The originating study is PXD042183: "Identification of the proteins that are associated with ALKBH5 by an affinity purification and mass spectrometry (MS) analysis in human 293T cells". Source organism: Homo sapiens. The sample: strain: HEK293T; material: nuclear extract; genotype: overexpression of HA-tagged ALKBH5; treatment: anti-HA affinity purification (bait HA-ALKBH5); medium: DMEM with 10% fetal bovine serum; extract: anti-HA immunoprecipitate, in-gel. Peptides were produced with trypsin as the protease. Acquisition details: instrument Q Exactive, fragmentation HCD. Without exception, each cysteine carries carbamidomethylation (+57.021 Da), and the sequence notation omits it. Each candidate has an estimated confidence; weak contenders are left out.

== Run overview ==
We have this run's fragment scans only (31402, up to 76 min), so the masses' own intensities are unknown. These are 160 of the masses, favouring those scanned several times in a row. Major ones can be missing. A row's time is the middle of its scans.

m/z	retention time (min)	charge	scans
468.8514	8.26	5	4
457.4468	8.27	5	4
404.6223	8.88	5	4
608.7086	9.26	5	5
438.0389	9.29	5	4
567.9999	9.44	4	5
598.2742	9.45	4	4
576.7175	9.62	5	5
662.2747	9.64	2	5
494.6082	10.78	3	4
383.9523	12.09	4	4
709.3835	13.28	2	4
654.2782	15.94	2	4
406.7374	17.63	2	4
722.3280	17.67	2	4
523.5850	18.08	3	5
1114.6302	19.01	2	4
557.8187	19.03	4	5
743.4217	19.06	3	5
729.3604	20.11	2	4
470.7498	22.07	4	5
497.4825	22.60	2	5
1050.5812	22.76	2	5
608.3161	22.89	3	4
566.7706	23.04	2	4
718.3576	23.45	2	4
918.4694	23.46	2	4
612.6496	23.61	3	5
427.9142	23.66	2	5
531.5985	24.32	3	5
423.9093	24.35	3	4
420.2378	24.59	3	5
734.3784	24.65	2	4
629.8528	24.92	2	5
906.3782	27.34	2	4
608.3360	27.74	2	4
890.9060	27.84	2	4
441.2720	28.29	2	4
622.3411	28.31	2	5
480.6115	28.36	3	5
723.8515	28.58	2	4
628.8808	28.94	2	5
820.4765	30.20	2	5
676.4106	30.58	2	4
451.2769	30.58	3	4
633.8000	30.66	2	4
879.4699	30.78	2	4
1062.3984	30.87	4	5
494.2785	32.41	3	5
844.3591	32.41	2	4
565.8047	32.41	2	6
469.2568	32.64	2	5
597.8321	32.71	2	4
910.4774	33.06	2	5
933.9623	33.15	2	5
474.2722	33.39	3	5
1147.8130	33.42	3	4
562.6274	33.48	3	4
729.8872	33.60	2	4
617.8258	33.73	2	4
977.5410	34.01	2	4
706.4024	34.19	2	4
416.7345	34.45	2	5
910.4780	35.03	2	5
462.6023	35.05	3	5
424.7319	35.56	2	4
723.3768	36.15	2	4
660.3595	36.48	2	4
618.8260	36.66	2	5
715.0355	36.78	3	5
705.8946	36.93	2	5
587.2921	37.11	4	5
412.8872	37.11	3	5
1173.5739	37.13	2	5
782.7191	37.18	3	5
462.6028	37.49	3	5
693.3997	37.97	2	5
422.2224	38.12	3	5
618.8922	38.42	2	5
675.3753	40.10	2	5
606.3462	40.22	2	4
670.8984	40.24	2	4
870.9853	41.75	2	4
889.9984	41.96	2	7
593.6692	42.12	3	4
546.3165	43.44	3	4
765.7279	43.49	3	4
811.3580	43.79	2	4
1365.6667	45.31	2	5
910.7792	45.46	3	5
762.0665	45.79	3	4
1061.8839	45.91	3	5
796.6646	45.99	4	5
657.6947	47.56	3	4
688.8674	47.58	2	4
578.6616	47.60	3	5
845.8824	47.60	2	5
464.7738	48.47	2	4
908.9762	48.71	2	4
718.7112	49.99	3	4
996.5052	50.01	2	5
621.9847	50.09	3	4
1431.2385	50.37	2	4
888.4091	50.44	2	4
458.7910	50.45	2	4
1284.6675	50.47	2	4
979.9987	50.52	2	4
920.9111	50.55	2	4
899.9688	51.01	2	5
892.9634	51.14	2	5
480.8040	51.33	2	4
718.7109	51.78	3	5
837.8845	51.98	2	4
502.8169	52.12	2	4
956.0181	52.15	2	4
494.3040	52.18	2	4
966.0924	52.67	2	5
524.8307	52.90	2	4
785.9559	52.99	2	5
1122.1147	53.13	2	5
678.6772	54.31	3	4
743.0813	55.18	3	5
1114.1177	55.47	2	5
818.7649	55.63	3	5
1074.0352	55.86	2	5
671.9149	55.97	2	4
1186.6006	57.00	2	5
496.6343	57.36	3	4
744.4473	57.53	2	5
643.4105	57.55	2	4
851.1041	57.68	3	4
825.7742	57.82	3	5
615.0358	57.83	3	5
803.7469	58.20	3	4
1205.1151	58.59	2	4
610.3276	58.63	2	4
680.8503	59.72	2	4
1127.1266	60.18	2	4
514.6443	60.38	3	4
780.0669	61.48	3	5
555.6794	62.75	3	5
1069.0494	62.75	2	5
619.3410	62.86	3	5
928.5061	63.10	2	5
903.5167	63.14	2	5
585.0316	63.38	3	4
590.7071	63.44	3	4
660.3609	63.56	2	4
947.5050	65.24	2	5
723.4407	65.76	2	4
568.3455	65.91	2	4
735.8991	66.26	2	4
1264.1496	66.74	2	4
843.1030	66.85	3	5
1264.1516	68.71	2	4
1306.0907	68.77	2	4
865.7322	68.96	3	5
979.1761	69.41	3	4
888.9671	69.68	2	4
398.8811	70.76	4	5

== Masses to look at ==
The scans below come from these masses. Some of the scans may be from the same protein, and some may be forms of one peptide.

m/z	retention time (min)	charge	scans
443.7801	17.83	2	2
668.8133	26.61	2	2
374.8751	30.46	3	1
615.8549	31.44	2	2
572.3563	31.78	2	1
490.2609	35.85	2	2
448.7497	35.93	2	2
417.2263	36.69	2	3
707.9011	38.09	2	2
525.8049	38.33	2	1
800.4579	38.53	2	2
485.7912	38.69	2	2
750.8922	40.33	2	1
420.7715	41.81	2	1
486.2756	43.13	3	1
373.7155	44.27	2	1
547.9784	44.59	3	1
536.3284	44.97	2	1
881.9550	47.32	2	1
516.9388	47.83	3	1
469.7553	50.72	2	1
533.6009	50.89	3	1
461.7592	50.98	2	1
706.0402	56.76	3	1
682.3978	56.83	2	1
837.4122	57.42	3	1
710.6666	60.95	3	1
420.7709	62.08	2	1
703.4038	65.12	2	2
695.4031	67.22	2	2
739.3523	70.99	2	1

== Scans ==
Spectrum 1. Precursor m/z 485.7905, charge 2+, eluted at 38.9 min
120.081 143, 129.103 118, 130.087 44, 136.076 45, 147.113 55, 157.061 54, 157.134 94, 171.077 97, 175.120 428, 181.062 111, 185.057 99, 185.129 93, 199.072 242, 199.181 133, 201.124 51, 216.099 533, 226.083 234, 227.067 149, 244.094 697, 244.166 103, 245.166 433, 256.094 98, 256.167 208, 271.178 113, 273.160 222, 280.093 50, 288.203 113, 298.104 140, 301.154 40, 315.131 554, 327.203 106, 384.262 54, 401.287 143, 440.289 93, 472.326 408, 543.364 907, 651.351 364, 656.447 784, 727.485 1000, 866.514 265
Peptide: NEALAALLR
Match probability: 99%
Assigned peaks: 727.485 y7, 543.364 y5, 656.447 y6, 244.094 b2, 315.131 b3, 216.099 a2, 175.120 y1, 472.326 y4, 226.083 b2-H2O, 256.167 internal ALA, 227.067 b2-NH3, 401.287 y3, 298.104 b3-NH3, 271.178 y2-NH3, 288.203 y2, 327.203 internal ALAA, 157.134 internal AL-CO, 185.129 internal AL, 384.262 y3-NH3

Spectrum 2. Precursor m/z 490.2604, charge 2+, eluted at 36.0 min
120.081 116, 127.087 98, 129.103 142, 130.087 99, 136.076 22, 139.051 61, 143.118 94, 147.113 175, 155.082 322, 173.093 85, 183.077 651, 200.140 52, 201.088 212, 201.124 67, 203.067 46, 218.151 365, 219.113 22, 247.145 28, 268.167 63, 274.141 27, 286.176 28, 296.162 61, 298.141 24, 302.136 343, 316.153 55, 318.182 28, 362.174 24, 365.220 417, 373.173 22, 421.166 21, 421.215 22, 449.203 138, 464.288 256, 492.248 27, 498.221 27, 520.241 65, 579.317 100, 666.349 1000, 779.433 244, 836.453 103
Peptide: AQ(deam)TAELFAK
Match probability: 98%
Assigned peaks: 183.077 b2-H2O, 365.220 y3, 218.151 y2, 302.136 b3, 779.433 y7, 201.088 b2, 147.113 y1, 129.103 y1-H2O, 120.081 imm. F, 130.087 y1-NH3, 173.093 a2, 201.124 y2-NH3, 200.140 y2-H2O, 274.141 a3, 219.113 internal FA, 373.173 b4

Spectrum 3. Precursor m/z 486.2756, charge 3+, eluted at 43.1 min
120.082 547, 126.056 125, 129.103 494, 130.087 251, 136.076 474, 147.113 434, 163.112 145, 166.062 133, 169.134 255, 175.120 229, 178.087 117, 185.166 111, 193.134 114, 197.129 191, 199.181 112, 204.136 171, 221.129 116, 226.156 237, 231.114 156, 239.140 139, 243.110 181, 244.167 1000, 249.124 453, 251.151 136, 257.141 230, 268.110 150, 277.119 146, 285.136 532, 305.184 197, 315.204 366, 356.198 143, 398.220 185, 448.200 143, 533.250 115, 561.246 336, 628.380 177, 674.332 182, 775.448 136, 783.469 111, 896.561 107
Peptide: (ac)-AYFHLLNQIAPK
Match probability: 85%
Close rivals: none of these (confidence 15%)
Assigned peaks: 244.167 y2, 120.082 imm. F, 285.136 internal FH, 129.103 y1-H2O, 136.076 imm. Y, 249.124 a2, 147.113 y1, 315.204 y3, 561.246 b4, 130.087 y1-NH3, 226.156 y2-H2O, 257.141 internal FH-CO, 398.220 internal FHL, 674.332 b5, 243.110 internal NQ, 277.119 b2, 448.200 internal YFH, 251.151 internal HL, 533.250 a4, 783.469 y7, 896.561 y8

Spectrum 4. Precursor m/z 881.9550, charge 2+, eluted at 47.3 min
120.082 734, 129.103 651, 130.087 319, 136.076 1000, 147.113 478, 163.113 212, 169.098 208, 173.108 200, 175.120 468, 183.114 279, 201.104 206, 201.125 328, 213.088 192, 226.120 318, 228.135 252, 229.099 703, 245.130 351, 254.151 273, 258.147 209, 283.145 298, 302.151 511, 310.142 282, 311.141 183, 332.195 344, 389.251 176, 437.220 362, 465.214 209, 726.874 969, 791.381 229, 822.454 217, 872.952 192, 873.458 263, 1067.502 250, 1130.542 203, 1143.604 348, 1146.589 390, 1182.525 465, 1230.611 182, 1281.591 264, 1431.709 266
Peptide: not identified

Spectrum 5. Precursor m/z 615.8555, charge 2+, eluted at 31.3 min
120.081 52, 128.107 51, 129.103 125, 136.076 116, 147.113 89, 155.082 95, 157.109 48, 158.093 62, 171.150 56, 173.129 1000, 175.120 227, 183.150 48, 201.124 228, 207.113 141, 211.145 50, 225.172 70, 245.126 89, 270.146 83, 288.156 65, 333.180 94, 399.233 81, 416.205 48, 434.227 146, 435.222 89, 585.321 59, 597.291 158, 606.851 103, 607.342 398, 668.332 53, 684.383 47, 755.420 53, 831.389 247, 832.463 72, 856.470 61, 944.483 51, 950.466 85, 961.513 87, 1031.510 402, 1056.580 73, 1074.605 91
Peptide: RIEWLSLASR
Match probability: 99%
Assigned peaks: 607.342 parent-NH3++, 175.120 y1, 606.851 parent-H2O++, 1074.605 y9, 245.126 y2-NH3, 961.513 y8, 399.233 b3, 1056.580 b9, 832.463 y7, 158.093 y1-NH3, 585.321 b4, 944.483 y8-NH3, 157.109 y1-H2O

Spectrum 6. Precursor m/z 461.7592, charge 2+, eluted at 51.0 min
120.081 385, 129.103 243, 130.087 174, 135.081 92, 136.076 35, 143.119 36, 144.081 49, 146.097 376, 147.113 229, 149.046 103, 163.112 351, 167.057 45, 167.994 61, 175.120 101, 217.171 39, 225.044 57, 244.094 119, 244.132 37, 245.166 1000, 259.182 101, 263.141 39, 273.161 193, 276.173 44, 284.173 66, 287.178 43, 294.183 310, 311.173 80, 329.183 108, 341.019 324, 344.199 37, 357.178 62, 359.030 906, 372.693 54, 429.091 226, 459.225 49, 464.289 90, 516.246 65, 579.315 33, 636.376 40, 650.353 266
Peptide: (+26)-FVADGIFK
Match probability: 90%
Assigned peaks: 245.166 a2, 120.081 imm. F, 146.097 a1, 294.183 y2, 650.353 y6, 129.103 y1-H2O, 147.113 y1, 273.161 b2, 130.087 y1-NH3, 244.094 internal ADG, 464.289 y4, 516.246 b5, 357.178 internal ADGI, 459.225 b4, 276.173 y2-H2O, 344.199 b3, 579.315 y5

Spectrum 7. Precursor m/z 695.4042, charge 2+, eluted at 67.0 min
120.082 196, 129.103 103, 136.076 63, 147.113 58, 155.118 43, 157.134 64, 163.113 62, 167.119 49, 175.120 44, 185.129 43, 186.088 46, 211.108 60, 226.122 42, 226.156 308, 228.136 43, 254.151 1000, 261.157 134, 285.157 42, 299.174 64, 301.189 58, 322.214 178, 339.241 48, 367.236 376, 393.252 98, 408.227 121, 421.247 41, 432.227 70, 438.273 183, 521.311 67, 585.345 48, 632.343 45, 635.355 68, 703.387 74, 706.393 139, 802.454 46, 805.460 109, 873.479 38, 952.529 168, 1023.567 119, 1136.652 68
Peptide: (+26)-LNLAFVANLFNK
Match probability: 90%
Assigned peaks: 254.151 b2, 367.236 b3, 226.156 a2, 120.082 imm. F, 438.273 b4, 952.529 y8, 706.393 y6, 261.157 y2, 408.227 y3, 1023.567 y9, 805.460 y7, 129.103 y1-H2O, 432.227 internal FVAN, 635.355 y5, 1136.652 y10, 521.311 y4, 157.134 internal LA-CO, 299.174 internal NLA, 147.113 y1, 339.241 a3, 585.345 b5, 186.088 internal AN, 228.136 internal NL, 185.129 internal LA, 285.157 internal VAN, 421.247 b4-NH3

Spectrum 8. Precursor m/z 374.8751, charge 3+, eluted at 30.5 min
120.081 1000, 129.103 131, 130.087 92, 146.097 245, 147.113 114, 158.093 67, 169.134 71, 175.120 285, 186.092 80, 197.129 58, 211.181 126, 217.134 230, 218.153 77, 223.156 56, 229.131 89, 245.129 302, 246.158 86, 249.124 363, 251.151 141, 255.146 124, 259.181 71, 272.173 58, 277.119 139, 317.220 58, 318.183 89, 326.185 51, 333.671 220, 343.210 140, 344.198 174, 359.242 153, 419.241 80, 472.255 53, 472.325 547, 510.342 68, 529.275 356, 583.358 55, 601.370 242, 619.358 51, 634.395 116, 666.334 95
Peptide: (+26)-FAVLHGEAPR
Match probability: 85%
Close rivals: none of these (confidence 15%)
Assigned peaks: 120.081 imm. F, 529.275 y5, 245.129 b2, 175.120 y1, 146.097 a1, 217.134 a2, 333.671 y6++, 344.198 b3, 251.151 internal LH, 343.210 y3, 255.146 y2-NH3, 666.334 y6, 158.093 y1-NH3, 272.173 y2, 223.156 internal LH-CO, 472.255 y4, 326.185 b6++

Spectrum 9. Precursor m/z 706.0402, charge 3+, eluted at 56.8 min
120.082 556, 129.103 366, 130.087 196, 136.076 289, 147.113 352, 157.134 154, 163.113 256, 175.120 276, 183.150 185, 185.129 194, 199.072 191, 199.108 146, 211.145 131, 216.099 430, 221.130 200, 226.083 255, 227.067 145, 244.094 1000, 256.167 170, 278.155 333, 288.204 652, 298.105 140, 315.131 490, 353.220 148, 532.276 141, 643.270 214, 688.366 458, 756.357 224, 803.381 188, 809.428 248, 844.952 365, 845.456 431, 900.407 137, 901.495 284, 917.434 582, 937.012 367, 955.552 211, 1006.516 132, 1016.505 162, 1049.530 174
Peptide: NEALAALLRDGETLEELMK
Match probability: 90%
Assigned peaks: 244.094 b2, 315.131 b3, 845.456 y15++ isotope, 216.099 a2, 937.012 y17++, 129.103 y1-H2O, 844.952 y15++, 147.113 y1, 278.155 y2, 901.495 y16++, 226.083 b2-H2O, 809.428 y14++, 130.087 y1-NH3, 185.129 internal AL, 1049.530 y9, 256.167 internal ALA, 157.134 internal AL-CO, 227.067 b2-NH3, 298.105 b3-NH3
Another precursor seems to contribute: DQQEAALVDMVNDGVEDLR, 3+, precursor 706.34. Ions: 175.120 y1, 288.204 y2, 532.276 y4, 643.270 b6, 688.366 y6, 756.357 b7, 917.434 y8, 1016.505 y9

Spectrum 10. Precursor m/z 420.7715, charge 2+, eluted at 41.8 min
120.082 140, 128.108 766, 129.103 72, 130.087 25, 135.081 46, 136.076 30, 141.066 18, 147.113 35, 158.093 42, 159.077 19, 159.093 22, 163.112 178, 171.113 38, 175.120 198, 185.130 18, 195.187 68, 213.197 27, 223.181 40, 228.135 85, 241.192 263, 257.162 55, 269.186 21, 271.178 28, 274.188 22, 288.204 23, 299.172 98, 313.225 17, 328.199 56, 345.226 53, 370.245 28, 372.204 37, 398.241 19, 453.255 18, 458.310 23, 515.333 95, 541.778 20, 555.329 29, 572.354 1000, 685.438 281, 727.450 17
Peptide: (ac)-LLGGLAVR
Match probability: 90%
Assigned peaks: 572.354 y6, 128.108 a1, 685.438 y7, 241.192 a2, 175.120 y1, 299.172 internal GGLA, 515.333 y5, 228.135 internal LGG, 328.199 y3-NH3, 257.162 y2-NH3, 345.226 y3, 158.093 y1-NH3, 171.113 internal LG, 555.329 y6-NH3, 458.310 y4, 274.188 y2, 269.186 b2, 185.130 internal LA

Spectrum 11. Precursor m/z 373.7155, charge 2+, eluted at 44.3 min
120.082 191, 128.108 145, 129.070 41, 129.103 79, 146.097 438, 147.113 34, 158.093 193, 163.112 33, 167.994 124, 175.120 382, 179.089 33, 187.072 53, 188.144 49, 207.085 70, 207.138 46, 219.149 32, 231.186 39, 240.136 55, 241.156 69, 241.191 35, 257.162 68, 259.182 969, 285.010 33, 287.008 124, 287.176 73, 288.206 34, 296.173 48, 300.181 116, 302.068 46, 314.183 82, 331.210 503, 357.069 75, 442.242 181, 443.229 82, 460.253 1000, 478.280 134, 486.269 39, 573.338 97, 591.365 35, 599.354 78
Peptide: KASEVGR
Match probability: 65%
Close rivals: none of these (confidence 35%)
Assigned peaks: 460.253 y4, 259.182 a3, 331.210 y3, 175.120 y1, 158.093 y1-NH3, 442.242 y4-H2O, 443.229 y4-NH3, 314.183 y3-NH3, 287.176 b3

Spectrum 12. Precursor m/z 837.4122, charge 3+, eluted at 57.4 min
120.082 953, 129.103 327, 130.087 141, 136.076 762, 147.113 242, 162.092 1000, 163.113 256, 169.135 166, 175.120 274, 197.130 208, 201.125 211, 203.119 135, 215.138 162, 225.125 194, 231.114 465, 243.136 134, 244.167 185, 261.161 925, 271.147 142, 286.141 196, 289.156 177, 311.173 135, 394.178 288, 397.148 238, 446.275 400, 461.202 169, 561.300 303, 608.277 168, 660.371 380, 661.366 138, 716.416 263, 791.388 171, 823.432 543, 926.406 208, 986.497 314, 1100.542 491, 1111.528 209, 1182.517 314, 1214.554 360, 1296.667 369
Peptide: (ac)-FVDGLMIHSGDPVNYYVDTAVR
Match probability: 35%
Close rivals: none of these (confidence 65%)
Assigned peaks: 162.092 a1, 120.082 imm. F, 261.161 a2, 136.076 imm. Y, 823.432 y7, 1100.542 y9, 446.275 y4, 660.371 y6, 1296.667 y11, 1214.554 b11, 986.497 y8, 561.300 y5, 175.120 y1, 397.148 internal HSGD, 1111.528 y20++, 197.130 internal PV, 286.141 internal DGL, 289.156 b2, 461.202 b4, 169.135 internal PV-CO, 271.147 b2-H2O, 311.173 internal PVN

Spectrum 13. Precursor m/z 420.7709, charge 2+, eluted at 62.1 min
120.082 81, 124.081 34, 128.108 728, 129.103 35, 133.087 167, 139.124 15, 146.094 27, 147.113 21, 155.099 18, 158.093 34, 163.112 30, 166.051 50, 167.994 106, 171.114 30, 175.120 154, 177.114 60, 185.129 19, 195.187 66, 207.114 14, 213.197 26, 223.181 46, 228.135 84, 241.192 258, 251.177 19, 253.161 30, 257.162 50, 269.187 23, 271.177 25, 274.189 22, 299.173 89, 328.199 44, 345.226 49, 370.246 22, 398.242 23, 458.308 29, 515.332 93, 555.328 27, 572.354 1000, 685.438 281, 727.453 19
The same precursor as scan 10, but 20 min later. Recurring here: scan 10's b2, y1, y2, y3, y4, y5, y6 and y7.
Peptide: (ac)-LLGGLAVR
Match probability: 85%
Close rivals: none of these (confidence 15%)
Assigned peaks: 572.354 y6, 128.108 a1, 685.438 y7, 241.192 a2, 175.120 y1, 515.332 y5, 299.173 internal GGLA, 228.135 internal LGG, 257.162 y2-NH3, 345.226 y3, 328.199 y3-NH3, 158.093 y1-NH3, 171.114 internal LG, 458.308 y4, 555.328 y6-NH3, 269.187 b2, 274.189 y2, 251.177 b2-H2O, 185.129 internal LA

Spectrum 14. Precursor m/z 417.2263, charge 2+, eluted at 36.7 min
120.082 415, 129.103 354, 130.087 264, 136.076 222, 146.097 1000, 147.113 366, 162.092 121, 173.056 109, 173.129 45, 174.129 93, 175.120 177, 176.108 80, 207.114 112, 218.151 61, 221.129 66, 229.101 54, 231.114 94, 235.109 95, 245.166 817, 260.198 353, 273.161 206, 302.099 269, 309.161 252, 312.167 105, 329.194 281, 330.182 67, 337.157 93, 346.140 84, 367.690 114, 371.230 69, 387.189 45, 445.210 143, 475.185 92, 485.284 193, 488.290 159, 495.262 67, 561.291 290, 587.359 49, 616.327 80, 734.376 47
Peptide: (pyro)-QSFEVLK
Match probability: 80%
Close rivals: none of these (confidence 20%)
Assigned peaks: 120.082 imm. F, 147.113 y1, 129.103 y1-H2O, 260.198 y2, 130.087 y1-NH3, 475.185 b4, 346.140 b3

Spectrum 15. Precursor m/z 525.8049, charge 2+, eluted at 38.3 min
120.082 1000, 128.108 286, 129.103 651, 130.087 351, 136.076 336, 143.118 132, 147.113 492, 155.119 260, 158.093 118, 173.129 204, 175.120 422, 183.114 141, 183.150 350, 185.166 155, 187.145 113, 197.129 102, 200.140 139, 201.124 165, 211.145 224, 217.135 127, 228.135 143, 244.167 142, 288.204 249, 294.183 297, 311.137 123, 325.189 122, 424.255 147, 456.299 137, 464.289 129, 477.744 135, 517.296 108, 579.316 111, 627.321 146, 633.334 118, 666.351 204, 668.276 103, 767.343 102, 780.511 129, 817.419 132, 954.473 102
Against scan 6, the neutral mass is about 128.09 Da heavier. Shared peaks include that scan's y1, y2, y4 and y5.
Peptide: (+26)-KFVADGIFK
Match probability: 85%
Close rivals: none of these (confidence 15%)
Assigned peaks: 120.082 imm. F, 129.103 y1-H2O, 147.113 y1, 130.087 y1-NH3, 294.183 y2, 155.119 b1, 627.321 b6-NH3, 228.135 b4-NH3++, 464.289 y4, 633.334 y6-NH3, 579.316 y5, 517.296 parent-NH3++

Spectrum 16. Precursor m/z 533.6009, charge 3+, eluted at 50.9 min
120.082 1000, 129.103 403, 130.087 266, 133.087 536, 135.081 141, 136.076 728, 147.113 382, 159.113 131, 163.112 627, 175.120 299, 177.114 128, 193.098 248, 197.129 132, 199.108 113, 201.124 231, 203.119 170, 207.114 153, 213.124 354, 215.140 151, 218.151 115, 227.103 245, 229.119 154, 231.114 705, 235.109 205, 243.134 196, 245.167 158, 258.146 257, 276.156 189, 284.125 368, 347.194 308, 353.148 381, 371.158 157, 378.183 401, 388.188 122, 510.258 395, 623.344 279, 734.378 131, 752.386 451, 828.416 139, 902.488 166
Peptide: (+26)-FGFPEGSVELYAEK
Match probability: 90%
Assigned peaks: 120.082 imm. F, 136.076 imm. Y, 231.114 b2, 752.386 y6, 129.103 y1-H2O, 378.183 b3, 510.258 y4, 147.113 y1, 284.125 internal PEG, 347.194 y3, 623.344 y5, 130.087 y1-NH3, 258.146 y2-H2O, 227.103 internal PE, 201.124 internal VE-CO, 235.109 internal YA, 243.134 internal EL, 276.156 y2, 203.119 a2, 371.158 internal PEGS, 229.119 internal VE, 207.114 internal YA-CO, 215.140 internal EL-CO, 734.378 y6-H2O, 199.108 internal PE-CO

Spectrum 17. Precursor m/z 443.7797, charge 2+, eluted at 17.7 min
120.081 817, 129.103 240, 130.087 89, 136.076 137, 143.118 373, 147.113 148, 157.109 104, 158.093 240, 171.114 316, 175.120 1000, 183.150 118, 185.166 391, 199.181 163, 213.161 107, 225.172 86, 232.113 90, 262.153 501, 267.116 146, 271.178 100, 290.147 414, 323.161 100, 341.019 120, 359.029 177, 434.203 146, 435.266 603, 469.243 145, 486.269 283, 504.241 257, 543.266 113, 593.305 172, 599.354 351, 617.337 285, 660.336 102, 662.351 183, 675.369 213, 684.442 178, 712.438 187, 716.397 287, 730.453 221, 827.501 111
Peptide: RLSELLR
Match probability: 70%
Close rivals: none of these (confidence 30%)
Assigned peaks: 175.120 y1, 435.266 parent-NH3++, 599.354 b5, 486.269 b4, 158.093 y1-NH3, 730.453 y6, 712.438 b6, 684.442 a6, 469.243 b4-NH3, 157.109 y1-H2O, 271.178 y2-NH3

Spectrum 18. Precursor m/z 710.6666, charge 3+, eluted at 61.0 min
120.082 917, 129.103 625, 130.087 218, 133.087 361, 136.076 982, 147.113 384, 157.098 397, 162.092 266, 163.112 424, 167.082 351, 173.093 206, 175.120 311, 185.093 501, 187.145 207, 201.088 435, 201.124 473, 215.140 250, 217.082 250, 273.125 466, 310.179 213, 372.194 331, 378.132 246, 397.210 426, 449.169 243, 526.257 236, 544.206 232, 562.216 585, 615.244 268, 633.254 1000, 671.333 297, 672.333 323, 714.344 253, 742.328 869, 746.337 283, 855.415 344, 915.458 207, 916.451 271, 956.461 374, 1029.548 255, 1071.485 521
Peptide: (ac)-AAFDDAIAELDTLSEESYK
Match probability: 85%
Close rivals: none of these (confidence 15%)
Assigned peaks: 633.254 b6, 136.076 imm. Y, 120.082 imm. F, 742.328 y6, 129.103 y1-H2O, 562.216 b5, 1071.485 y9, 185.093 b2, 201.124 internal LS, 201.088 internal AE, 397.210 y3, 157.098 a2, 147.113 y1, 956.461 y8, 167.082 b2-H2O, 855.415 y7, 746.337 b7, 615.244 b6-H2O, 215.140 internal TL, 217.082 internal DT, 378.132 internal FDD, 449.169 internal AFDD, 526.257 y4, 544.206 b5-H2O, 130.087 y1-NH3, 310.179 y2, 187.145 internal TL-CO, 173.093 internal AE-CO

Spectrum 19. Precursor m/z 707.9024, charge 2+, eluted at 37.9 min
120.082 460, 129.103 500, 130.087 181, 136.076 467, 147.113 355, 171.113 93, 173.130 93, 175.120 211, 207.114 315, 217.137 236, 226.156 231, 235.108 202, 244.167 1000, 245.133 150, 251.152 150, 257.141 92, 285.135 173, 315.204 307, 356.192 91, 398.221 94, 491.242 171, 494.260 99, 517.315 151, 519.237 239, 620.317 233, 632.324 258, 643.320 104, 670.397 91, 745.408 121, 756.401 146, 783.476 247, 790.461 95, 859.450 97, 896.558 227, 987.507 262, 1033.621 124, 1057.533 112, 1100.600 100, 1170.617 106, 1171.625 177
Against scan 3, this peptide measures about 42.01 Da lighter. The peaks in common include that scan's y1, y2, y3, y7 and y8. Shifted by that mass: scan 3's b2 to 235.108, b4 to 519.237, b5 to 632.324.
Peptide: AYFHLLNQIAPK
Match probability: 99%
Assigned peaks: 244.167 y2, 129.103 y1-H2O, 136.076 imm. Y, 120.082 imm. F, 147.113 y1, 207.114 a2, 315.204 y3, 987.507 b8, 632.324 b5, 783.476 y7, 519.237 b4, 226.156 y2-H2O, 896.558 y8, 235.108 b2, 130.087 y1-NH3, 1171.625 b10, 285.135 internal FH, 491.242 a4, 517.315 y9++, 251.152 internal HL, 1033.621 y9, 745.408 b6, 1100.600 b9, 494.260 b8++, 859.450 b7, 398.221 internal FHL, 257.141 internal FH-CO, 356.192 internal LNQ, 670.397 y6

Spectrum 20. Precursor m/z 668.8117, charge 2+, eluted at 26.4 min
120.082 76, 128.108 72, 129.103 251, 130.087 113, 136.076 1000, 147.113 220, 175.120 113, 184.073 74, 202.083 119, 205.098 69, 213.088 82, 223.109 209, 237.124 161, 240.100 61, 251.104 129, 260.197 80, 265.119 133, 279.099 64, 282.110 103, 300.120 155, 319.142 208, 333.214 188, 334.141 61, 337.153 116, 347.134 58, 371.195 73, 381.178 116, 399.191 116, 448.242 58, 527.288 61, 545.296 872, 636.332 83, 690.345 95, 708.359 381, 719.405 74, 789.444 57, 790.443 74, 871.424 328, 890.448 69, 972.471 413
Peptide: GGSYTYYPDSVK
Match probability: 99%
Assigned peaks: 136.076 imm. Y, 545.296 y5, 972.471 y8, 708.359 y6, 871.424 y7, 129.103 y1-H2O, 147.113 y1, 223.109 internal SY-CO, 333.214 y3, 237.124 internal YT-CO, 300.120 internal PDS, 265.119 internal YT, 251.104 internal SY, 202.083 b3, 399.191 internal PDSV, 130.087 y1-NH3, 282.110 internal PDS-H2O, 690.345 y6-H2O, 213.088 internal PD, 184.073 b3-H2O, 527.288 y5-H2O, 347.134 b4-H2O, 448.242 y4

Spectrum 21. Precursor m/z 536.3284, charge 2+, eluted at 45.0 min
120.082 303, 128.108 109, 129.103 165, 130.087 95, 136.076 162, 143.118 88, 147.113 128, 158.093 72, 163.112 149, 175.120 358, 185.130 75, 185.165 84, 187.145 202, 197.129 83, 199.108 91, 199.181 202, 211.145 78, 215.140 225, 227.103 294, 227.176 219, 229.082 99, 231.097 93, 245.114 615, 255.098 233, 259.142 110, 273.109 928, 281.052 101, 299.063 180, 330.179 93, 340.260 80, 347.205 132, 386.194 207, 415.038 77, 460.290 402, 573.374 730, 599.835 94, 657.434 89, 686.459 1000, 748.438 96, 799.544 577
Peptide: (ac)-TEIIILATR
Match probability: 85%
Close rivals: none of these (confidence 15%)
Assigned peaks: 686.459 y6, 273.109 b2, 573.374 y5, 245.114 a2, 799.544 y7, 460.290 y4, 175.120 y1, 255.098 b2-H2O, 227.176 internal II, 386.194 b3, 199.181 internal II-CO, 347.205 y3, 259.142 y2-NH3, 330.179 y3-NH3, 340.260 internal III, 185.130 internal LA, 158.093 y1-NH3

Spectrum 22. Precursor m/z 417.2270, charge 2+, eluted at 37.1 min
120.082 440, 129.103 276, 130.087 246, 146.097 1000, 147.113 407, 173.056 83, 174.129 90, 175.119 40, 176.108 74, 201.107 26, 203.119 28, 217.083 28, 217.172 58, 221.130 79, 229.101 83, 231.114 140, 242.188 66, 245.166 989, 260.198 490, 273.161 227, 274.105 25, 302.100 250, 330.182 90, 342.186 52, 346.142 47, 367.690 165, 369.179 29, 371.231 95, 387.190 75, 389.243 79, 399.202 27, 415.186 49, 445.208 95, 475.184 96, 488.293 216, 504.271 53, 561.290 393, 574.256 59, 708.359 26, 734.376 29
Peptide: (pyro)-QSFEVLK
Match probability: 80%
Close rivals: VTQDELK at M+1 (confidence 10%); none of these (confidence 10%)
Assigned peaks, assuming the first: 260.198 y2, 120.082 imm. F, 147.113 y1, 129.103 y1-H2O, 130.087 y1-NH3, 475.184 b4, 242.188 y2-H2O, 574.256 b5, 346.142 b3

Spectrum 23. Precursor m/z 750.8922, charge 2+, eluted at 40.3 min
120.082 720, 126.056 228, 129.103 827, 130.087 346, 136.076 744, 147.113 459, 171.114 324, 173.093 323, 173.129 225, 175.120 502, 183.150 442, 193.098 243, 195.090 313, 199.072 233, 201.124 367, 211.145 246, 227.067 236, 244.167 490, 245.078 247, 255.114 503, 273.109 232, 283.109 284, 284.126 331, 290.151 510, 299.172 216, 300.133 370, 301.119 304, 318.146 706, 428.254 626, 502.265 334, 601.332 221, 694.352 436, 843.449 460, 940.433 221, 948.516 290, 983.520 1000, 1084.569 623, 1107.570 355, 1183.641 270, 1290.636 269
Peptide: (ac)-QFVTPADVVSGNPK
Match probability: 50%
Close rivals: none of these (confidence 50%)
Assigned peaks: 983.520 y10, 129.103 y1-H2O, 120.082 imm. F, 318.146 b2, 1084.569 y11, 290.151 a2, 244.167 y2, 147.113 y1, 300.133 b2-H2O, 130.087 y1-NH3, 502.265 y5, 284.126 internal PAD, 301.119 b2-NH3, 1183.641 y12, 601.332 y6

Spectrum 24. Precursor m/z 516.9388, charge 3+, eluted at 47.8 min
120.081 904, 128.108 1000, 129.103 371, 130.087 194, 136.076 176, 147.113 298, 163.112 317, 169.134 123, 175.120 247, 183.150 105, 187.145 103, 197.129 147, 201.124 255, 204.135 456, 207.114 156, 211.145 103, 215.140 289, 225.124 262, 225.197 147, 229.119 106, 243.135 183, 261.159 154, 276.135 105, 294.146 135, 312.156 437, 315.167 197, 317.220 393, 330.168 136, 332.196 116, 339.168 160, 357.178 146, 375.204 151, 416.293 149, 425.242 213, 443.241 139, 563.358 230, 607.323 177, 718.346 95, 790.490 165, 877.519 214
Peptide: (ac)-ISSLLEEQFQQGK
Match probability: 90%
Assigned peaks: 128.108 a1, 120.081 imm. F, 204.135 y2, 312.156 b3-H2O, 129.103 y1-H2O, 147.113 y1, 215.140 a2, 225.124 b2-H2O, 201.124 internal SL, 425.242 b4-H2O, 315.167 y3-NH3, 130.087 y1-NH3, 243.135 b2, 607.323 y5, 330.168 b3, 332.196 y3, 276.135 internal QF

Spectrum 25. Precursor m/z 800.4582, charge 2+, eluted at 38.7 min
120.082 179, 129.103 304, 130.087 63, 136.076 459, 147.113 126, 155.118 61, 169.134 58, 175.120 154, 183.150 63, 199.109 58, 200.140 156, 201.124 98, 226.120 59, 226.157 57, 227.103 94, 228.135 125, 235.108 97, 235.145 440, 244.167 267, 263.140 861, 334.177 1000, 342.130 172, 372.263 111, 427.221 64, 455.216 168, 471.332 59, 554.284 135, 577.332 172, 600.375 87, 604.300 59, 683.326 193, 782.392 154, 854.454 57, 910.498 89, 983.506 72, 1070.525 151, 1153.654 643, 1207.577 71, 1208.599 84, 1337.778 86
Peptide: VYALPEDLVEVKPK
Match probability: 99%
Assigned peaks: 334.177 b3, 263.140 b2, 1153.654 y10, 136.076 imm. Y, 235.145 a2, 129.103 y1-H2O, 244.167 y2, 683.326 internal PEDLVE, 342.130 internal PED, 577.332 y10++, 455.216 internal LPED, 554.284 internal PEDLV, 147.113 y1, 372.263 y3, 235.108 internal YA, 227.103 internal PE, 600.375 y5, 1337.778 y12, 130.087 y1-NH3, 471.332 y4, 199.109 internal PE-CO, 226.157 y2-H2O

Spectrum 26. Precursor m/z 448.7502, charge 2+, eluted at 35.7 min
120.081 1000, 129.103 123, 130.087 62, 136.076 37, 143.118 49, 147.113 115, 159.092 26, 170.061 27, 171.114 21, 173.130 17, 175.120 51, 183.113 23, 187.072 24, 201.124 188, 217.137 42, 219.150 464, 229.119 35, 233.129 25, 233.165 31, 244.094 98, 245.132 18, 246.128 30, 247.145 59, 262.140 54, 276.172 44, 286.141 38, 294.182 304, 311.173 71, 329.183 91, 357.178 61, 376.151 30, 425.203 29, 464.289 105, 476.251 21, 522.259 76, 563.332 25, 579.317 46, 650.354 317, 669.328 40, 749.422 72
Relative to scan 6, this peptide measures about 26.02 Da lighter. Recurring here: scan 6's y1, y2, y4, y5 and y6. Moved by the same mass: scan 6's b2 to 247.145.
Peptide: FVADGIFK
Match probability: 99%
Assigned peaks: 120.081 imm. F, 219.150 a2, 650.354 y6, 294.182 y2, 129.103 y1-H2O, 147.113 y1, 464.289 y4, 244.094 internal ADG, 749.422 y7, 130.087 y1-NH3, 357.178 internal ADGI, 247.145 b2, 143.118 internal VA-CO, 579.317 y5, 276.172 y2-H2O, 286.141 internal VAD, 187.072 internal AD, 171.114 internal VA

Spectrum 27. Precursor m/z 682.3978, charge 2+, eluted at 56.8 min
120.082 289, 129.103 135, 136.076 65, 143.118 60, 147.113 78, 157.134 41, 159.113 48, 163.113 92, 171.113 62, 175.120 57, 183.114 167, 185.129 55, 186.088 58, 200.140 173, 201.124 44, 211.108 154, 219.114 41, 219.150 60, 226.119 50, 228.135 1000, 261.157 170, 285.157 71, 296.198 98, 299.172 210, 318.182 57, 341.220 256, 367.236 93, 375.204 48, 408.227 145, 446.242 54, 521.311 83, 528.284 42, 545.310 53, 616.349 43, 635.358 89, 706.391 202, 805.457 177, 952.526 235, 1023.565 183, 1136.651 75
Relative to scan 7, the neutral mass is about 26.01 Da lighter. The peaks in common include that scan's y3, y4, y5, y6, y7, y8, y9 and y10. Moved by the same mass: scan 7's b2 to 228.135, b3 to 341.220.
Peptide: LNLAFVANLFNK
Match probability: 99%
Assigned peaks: 228.135 b2, 120.082 imm. F, 341.220 b3, 952.526 y8, 299.172 internal NLA, 706.391 y6, 1023.565 y9, 805.457 y7, 200.140 a2, 261.157 y2, 211.108 b2-NH3, 408.227 y3, 129.103 y1-H2O, 635.358 y5, 521.311 y4, 147.113 y1, 1136.651 y10, 285.157 internal VAN, 171.113 internal VA, 143.118 internal VA-CO, 186.088 internal AN, 318.182 internal AFV, 185.129 internal LA, 446.242 internal NLAF, 375.204 internal NLF, 219.114 internal AF, 157.134 internal LA-CO

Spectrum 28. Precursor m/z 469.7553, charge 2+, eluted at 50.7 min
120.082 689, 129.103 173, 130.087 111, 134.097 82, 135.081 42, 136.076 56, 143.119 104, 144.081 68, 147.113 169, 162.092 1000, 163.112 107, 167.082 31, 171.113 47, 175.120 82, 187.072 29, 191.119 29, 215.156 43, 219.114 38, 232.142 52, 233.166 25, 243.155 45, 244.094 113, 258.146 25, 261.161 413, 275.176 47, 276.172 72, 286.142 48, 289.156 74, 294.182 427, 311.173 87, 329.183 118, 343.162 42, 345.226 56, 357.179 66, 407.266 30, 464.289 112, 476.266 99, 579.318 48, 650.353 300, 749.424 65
Relative to scan 26, the neutral mass is about 42.01 Da heavier. Recurring here: that scan's y1, y2, y4, y5, y6 and y7. Moved by the same mass: that scan's b2 to 289.156.
Peptide: (ac)-FVADGIFK
Match probability: 90%
Assigned peaks: 162.092 a1, 120.082 imm. F, 294.182 y2, 261.161 a2, 650.353 y6, 129.103 y1-H2O, 147.113 y1, 244.094 internal ADG, 464.289 y4, 130.087 y1-NH3, 143.119 internal VA-CO, 289.156 b2, 276.172 y2-H2O, 357.179 internal ADGI, 749.424 y7, 286.142 internal VAD, 579.318 y5, 171.113 internal VA, 343.162 internal VADG, 407.266 y3, 187.072 internal AD

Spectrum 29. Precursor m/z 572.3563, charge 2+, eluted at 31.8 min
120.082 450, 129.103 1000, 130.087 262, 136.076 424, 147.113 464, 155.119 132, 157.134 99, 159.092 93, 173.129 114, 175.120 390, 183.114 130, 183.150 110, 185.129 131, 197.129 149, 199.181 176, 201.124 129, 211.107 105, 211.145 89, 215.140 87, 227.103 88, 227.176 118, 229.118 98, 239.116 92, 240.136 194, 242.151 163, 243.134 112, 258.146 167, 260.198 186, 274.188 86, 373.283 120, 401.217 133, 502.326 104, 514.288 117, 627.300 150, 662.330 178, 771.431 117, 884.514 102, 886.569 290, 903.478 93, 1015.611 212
Peptide: LAVASVTEILK
Match probability: 90%
Assigned peaks: 129.103 y1-H2O, 147.113 y1, 130.087 y1-NH3, 240.136 internal VAS-H2O, 260.198 y2, 258.146 internal VAS, 242.151 internal AVA, 185.129 b2, 373.283 y3, 771.431 b8, 502.326 y4, 884.514 b9, 157.134 a2

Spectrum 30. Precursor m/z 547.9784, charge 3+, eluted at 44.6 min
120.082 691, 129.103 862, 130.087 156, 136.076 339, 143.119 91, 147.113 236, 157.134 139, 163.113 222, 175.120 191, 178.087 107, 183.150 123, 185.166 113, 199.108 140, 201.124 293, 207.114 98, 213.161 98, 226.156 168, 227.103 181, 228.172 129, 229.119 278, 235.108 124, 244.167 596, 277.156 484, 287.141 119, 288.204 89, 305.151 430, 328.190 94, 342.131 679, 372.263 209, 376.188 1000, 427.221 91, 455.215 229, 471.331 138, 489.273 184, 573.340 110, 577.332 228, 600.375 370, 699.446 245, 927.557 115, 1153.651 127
Relative to scan 25, this peptide measures about 42.01 Da heavier. Shared peaks include that scan's y1, y2, y3, y4, y5, y10 and y10++. Moved by the same mass: scan 25's b2 to 305.151, b3 to 376.188.
Peptide: (ac)-VYALPEDLVEVKPK
Match probability: 85%
Close rivals: none of these (confidence 15%)
Assigned peaks: 376.188 b3, 129.103 y1-H2O, 342.131 internal PED, 244.167 y2, 277.156 a2, 305.151 b2, 600.375 y5, 136.076 imm. Y, 201.124 internal DL-CO, 229.119 internal DL, 699.446 y6, 147.113 y1, 455.215 internal LPED, 577.332 y10++, 372.263 y3, 489.273 b4, 227.103 internal PE, 226.156 y2-H2O, 130.087 y1-NH3, 199.108 internal PE-CO, 471.331 y4, 228.172 internal VK, 1153.651 y10, 235.108 internal YA, 287.141 b2-H2O, 927.557 y8, 185.166 internal LV-CO, 213.161 internal LV, 207.114 internal YA-CO, 328.190 internal DLV

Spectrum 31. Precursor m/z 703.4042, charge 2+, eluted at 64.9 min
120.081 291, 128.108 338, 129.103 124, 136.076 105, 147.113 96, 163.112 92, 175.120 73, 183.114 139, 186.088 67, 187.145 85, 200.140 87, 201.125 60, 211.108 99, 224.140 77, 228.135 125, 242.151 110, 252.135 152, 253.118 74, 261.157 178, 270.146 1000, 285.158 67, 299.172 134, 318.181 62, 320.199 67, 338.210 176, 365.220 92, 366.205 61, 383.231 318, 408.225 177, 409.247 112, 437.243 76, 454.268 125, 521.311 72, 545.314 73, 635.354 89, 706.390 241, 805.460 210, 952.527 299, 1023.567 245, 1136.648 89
Compared with scan 27, the neutral mass is about 42.01 Da heavier. Recurring here: that scan's y3, y4, y5, y6, y7, y8, y9 and y10. Moved by the same mass: that scan's b2 to 270.146, b3 to 383.231.
Peptide: (ac)-LNLAFVANLFNK
Match probability: 65%
Close rivals: none of these (confidence 35%)
Assigned peaks: 270.146 b2, 128.108 a1, 383.231 b3, 952.527 y8, 120.081 imm. F, 1023.567 y9, 706.390 y6, 805.460 y7, 261.157 y2, 408.225 y3, 252.135 b2-H2O, 299.172 internal NLA, 228.135 internal NL, 454.268 b4, 129.103 y1-H2O, 242.151 a2, 147.113 y1, 365.220 b3-H2O, 635.354 y5, 1136.648 y10, 200.140 internal NL-CO, 437.243 b4-NH3, 253.118 b2-NH3, 521.311 y4, 285.158 internal VAN, 186.088 internal AN, 318.181 internal AFV, 366.205 b3-NH3

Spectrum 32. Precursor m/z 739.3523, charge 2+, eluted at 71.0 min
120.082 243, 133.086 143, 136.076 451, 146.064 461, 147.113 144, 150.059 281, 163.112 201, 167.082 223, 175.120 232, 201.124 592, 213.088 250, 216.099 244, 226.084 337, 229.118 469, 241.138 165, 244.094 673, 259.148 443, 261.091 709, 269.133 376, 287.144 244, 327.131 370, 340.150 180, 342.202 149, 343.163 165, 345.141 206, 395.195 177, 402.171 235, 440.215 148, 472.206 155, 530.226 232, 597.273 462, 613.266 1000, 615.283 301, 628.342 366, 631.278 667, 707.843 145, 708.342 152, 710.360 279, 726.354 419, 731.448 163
Peptide: (ac)-MLDQTLLDLNEM
Match probability: 40%
Close rivals: none of these (confidence 60%)
Assigned peaks: 613.266 b5-H2O, 261.091 y2-H2O, 631.278 b5, 146.064 a1, 259.148 a2, 726.354 b6-H2O, 269.133 b2-H2O, 327.131 internal DQT-H2O, 150.059 y1, 287.144 b2, 402.171 b3, 530.226 b4, 345.141 internal DQT, 343.163 internal DLN, 472.206 internal DLNE, 342.202 internal LLD

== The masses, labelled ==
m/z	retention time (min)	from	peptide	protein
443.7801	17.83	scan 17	RLSELLR (uncertain)	HSP90AB1 (or a close relative), if the peptide is right
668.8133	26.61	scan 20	GGSYTYYPDSVK	-
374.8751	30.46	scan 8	(+26)-FAVLHGEAPR	EIF3B
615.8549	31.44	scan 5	RIEWLSLASR	VWA3A
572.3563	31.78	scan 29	LAVASVTEILK	DNAJC13
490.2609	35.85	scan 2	AQ(deam)TAELFAK	DNAJC13
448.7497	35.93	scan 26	FVADGIFK	RPS3
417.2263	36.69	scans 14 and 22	(pyro)-QSFEVLK (uncertain)	RRP1B, if the peptide is right
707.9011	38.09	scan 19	AYFHLLNQIAPK	PLS3 (or a close relative)
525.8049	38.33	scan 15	(+26)-KFVADGIFK	RPS3
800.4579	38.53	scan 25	VYALPEDLVEVKPK	PLS3
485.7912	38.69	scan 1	NEALAALLR	PLS3
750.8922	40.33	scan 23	(ac)-QFVTPADVVSGNPK (only a guess)	PLS3 (or a close relative), if the peptide is right
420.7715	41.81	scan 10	(ac)-LLGGLAVR	RPS3
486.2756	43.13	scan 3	(ac)-AYFHLLNQIAPK	PLS3 (or a close relative)
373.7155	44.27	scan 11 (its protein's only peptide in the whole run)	KASEVGR (uncertain)	ALK, if the peptide is right (rests on one peptide)
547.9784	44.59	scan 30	(ac)-VYALPEDLVEVKPK	PLS3
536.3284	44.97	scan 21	(ac)-TEIIILATR	RPS3
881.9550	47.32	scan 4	unlabelled	-
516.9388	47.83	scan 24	(ac)-ISSLLEEQFQQGK	RPS8
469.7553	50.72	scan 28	(ac)-FVADGIFK	RPS3
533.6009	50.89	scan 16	(+26)-FGFPEGSVELYAEK	RPS3
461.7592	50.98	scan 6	(+26)-FVADGIFK	RPS3
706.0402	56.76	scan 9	NEALAALLRDGETLEELMK	PLS3
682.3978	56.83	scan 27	LNLAFVANLFNK	PLS3
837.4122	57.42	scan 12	(ac)-FVDGLMIHSGDPVNYYVDTAVR (only a guess)	RPS3, if the peptide is right
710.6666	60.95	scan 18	(ac)-AAFDDAIAELDTLSEESYK	YWHAE
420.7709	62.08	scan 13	(ac)-LLGGLAVR	RPS3
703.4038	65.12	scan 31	(ac)-LNLAFVANLFNK (uncertain)	PLS3, if the peptide is right
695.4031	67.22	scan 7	(+26)-LNLAFVANLFNK	PLS3
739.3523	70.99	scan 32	(ac)-MLDQTLLDLNEM (only a guess)	TPM3, if the peptide is right

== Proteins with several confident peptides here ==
- Scans 1, 3, 7, 9, 19, 25, 27 and 30: 5 peptides of Plastin-3 (PLS3, P13797). These scans cover residues 248-266, 301-312, 365-376 and 600-613 of its 630 residues. 1 of the peptides could also come from a close relative. Scans 23 and 31 may belong here too.
- Scans 2 and 29: 2 peptides of DnaJ homolog subfamily C member 13 (DNAJC13, O75165). These scans cover residues 1621-1631 and 1873-1881 of its 2243 residues.
- Scans 6, 10, 13, 15, 16, 21, 26 and 28: 5 peptides of Small ribosomal subunit protein uS3 (RPS3, P23396). These scans cover residues 10-18, 46-54, 77-90 and 109-116 of its 243 residues. Scan 12 may belong here too.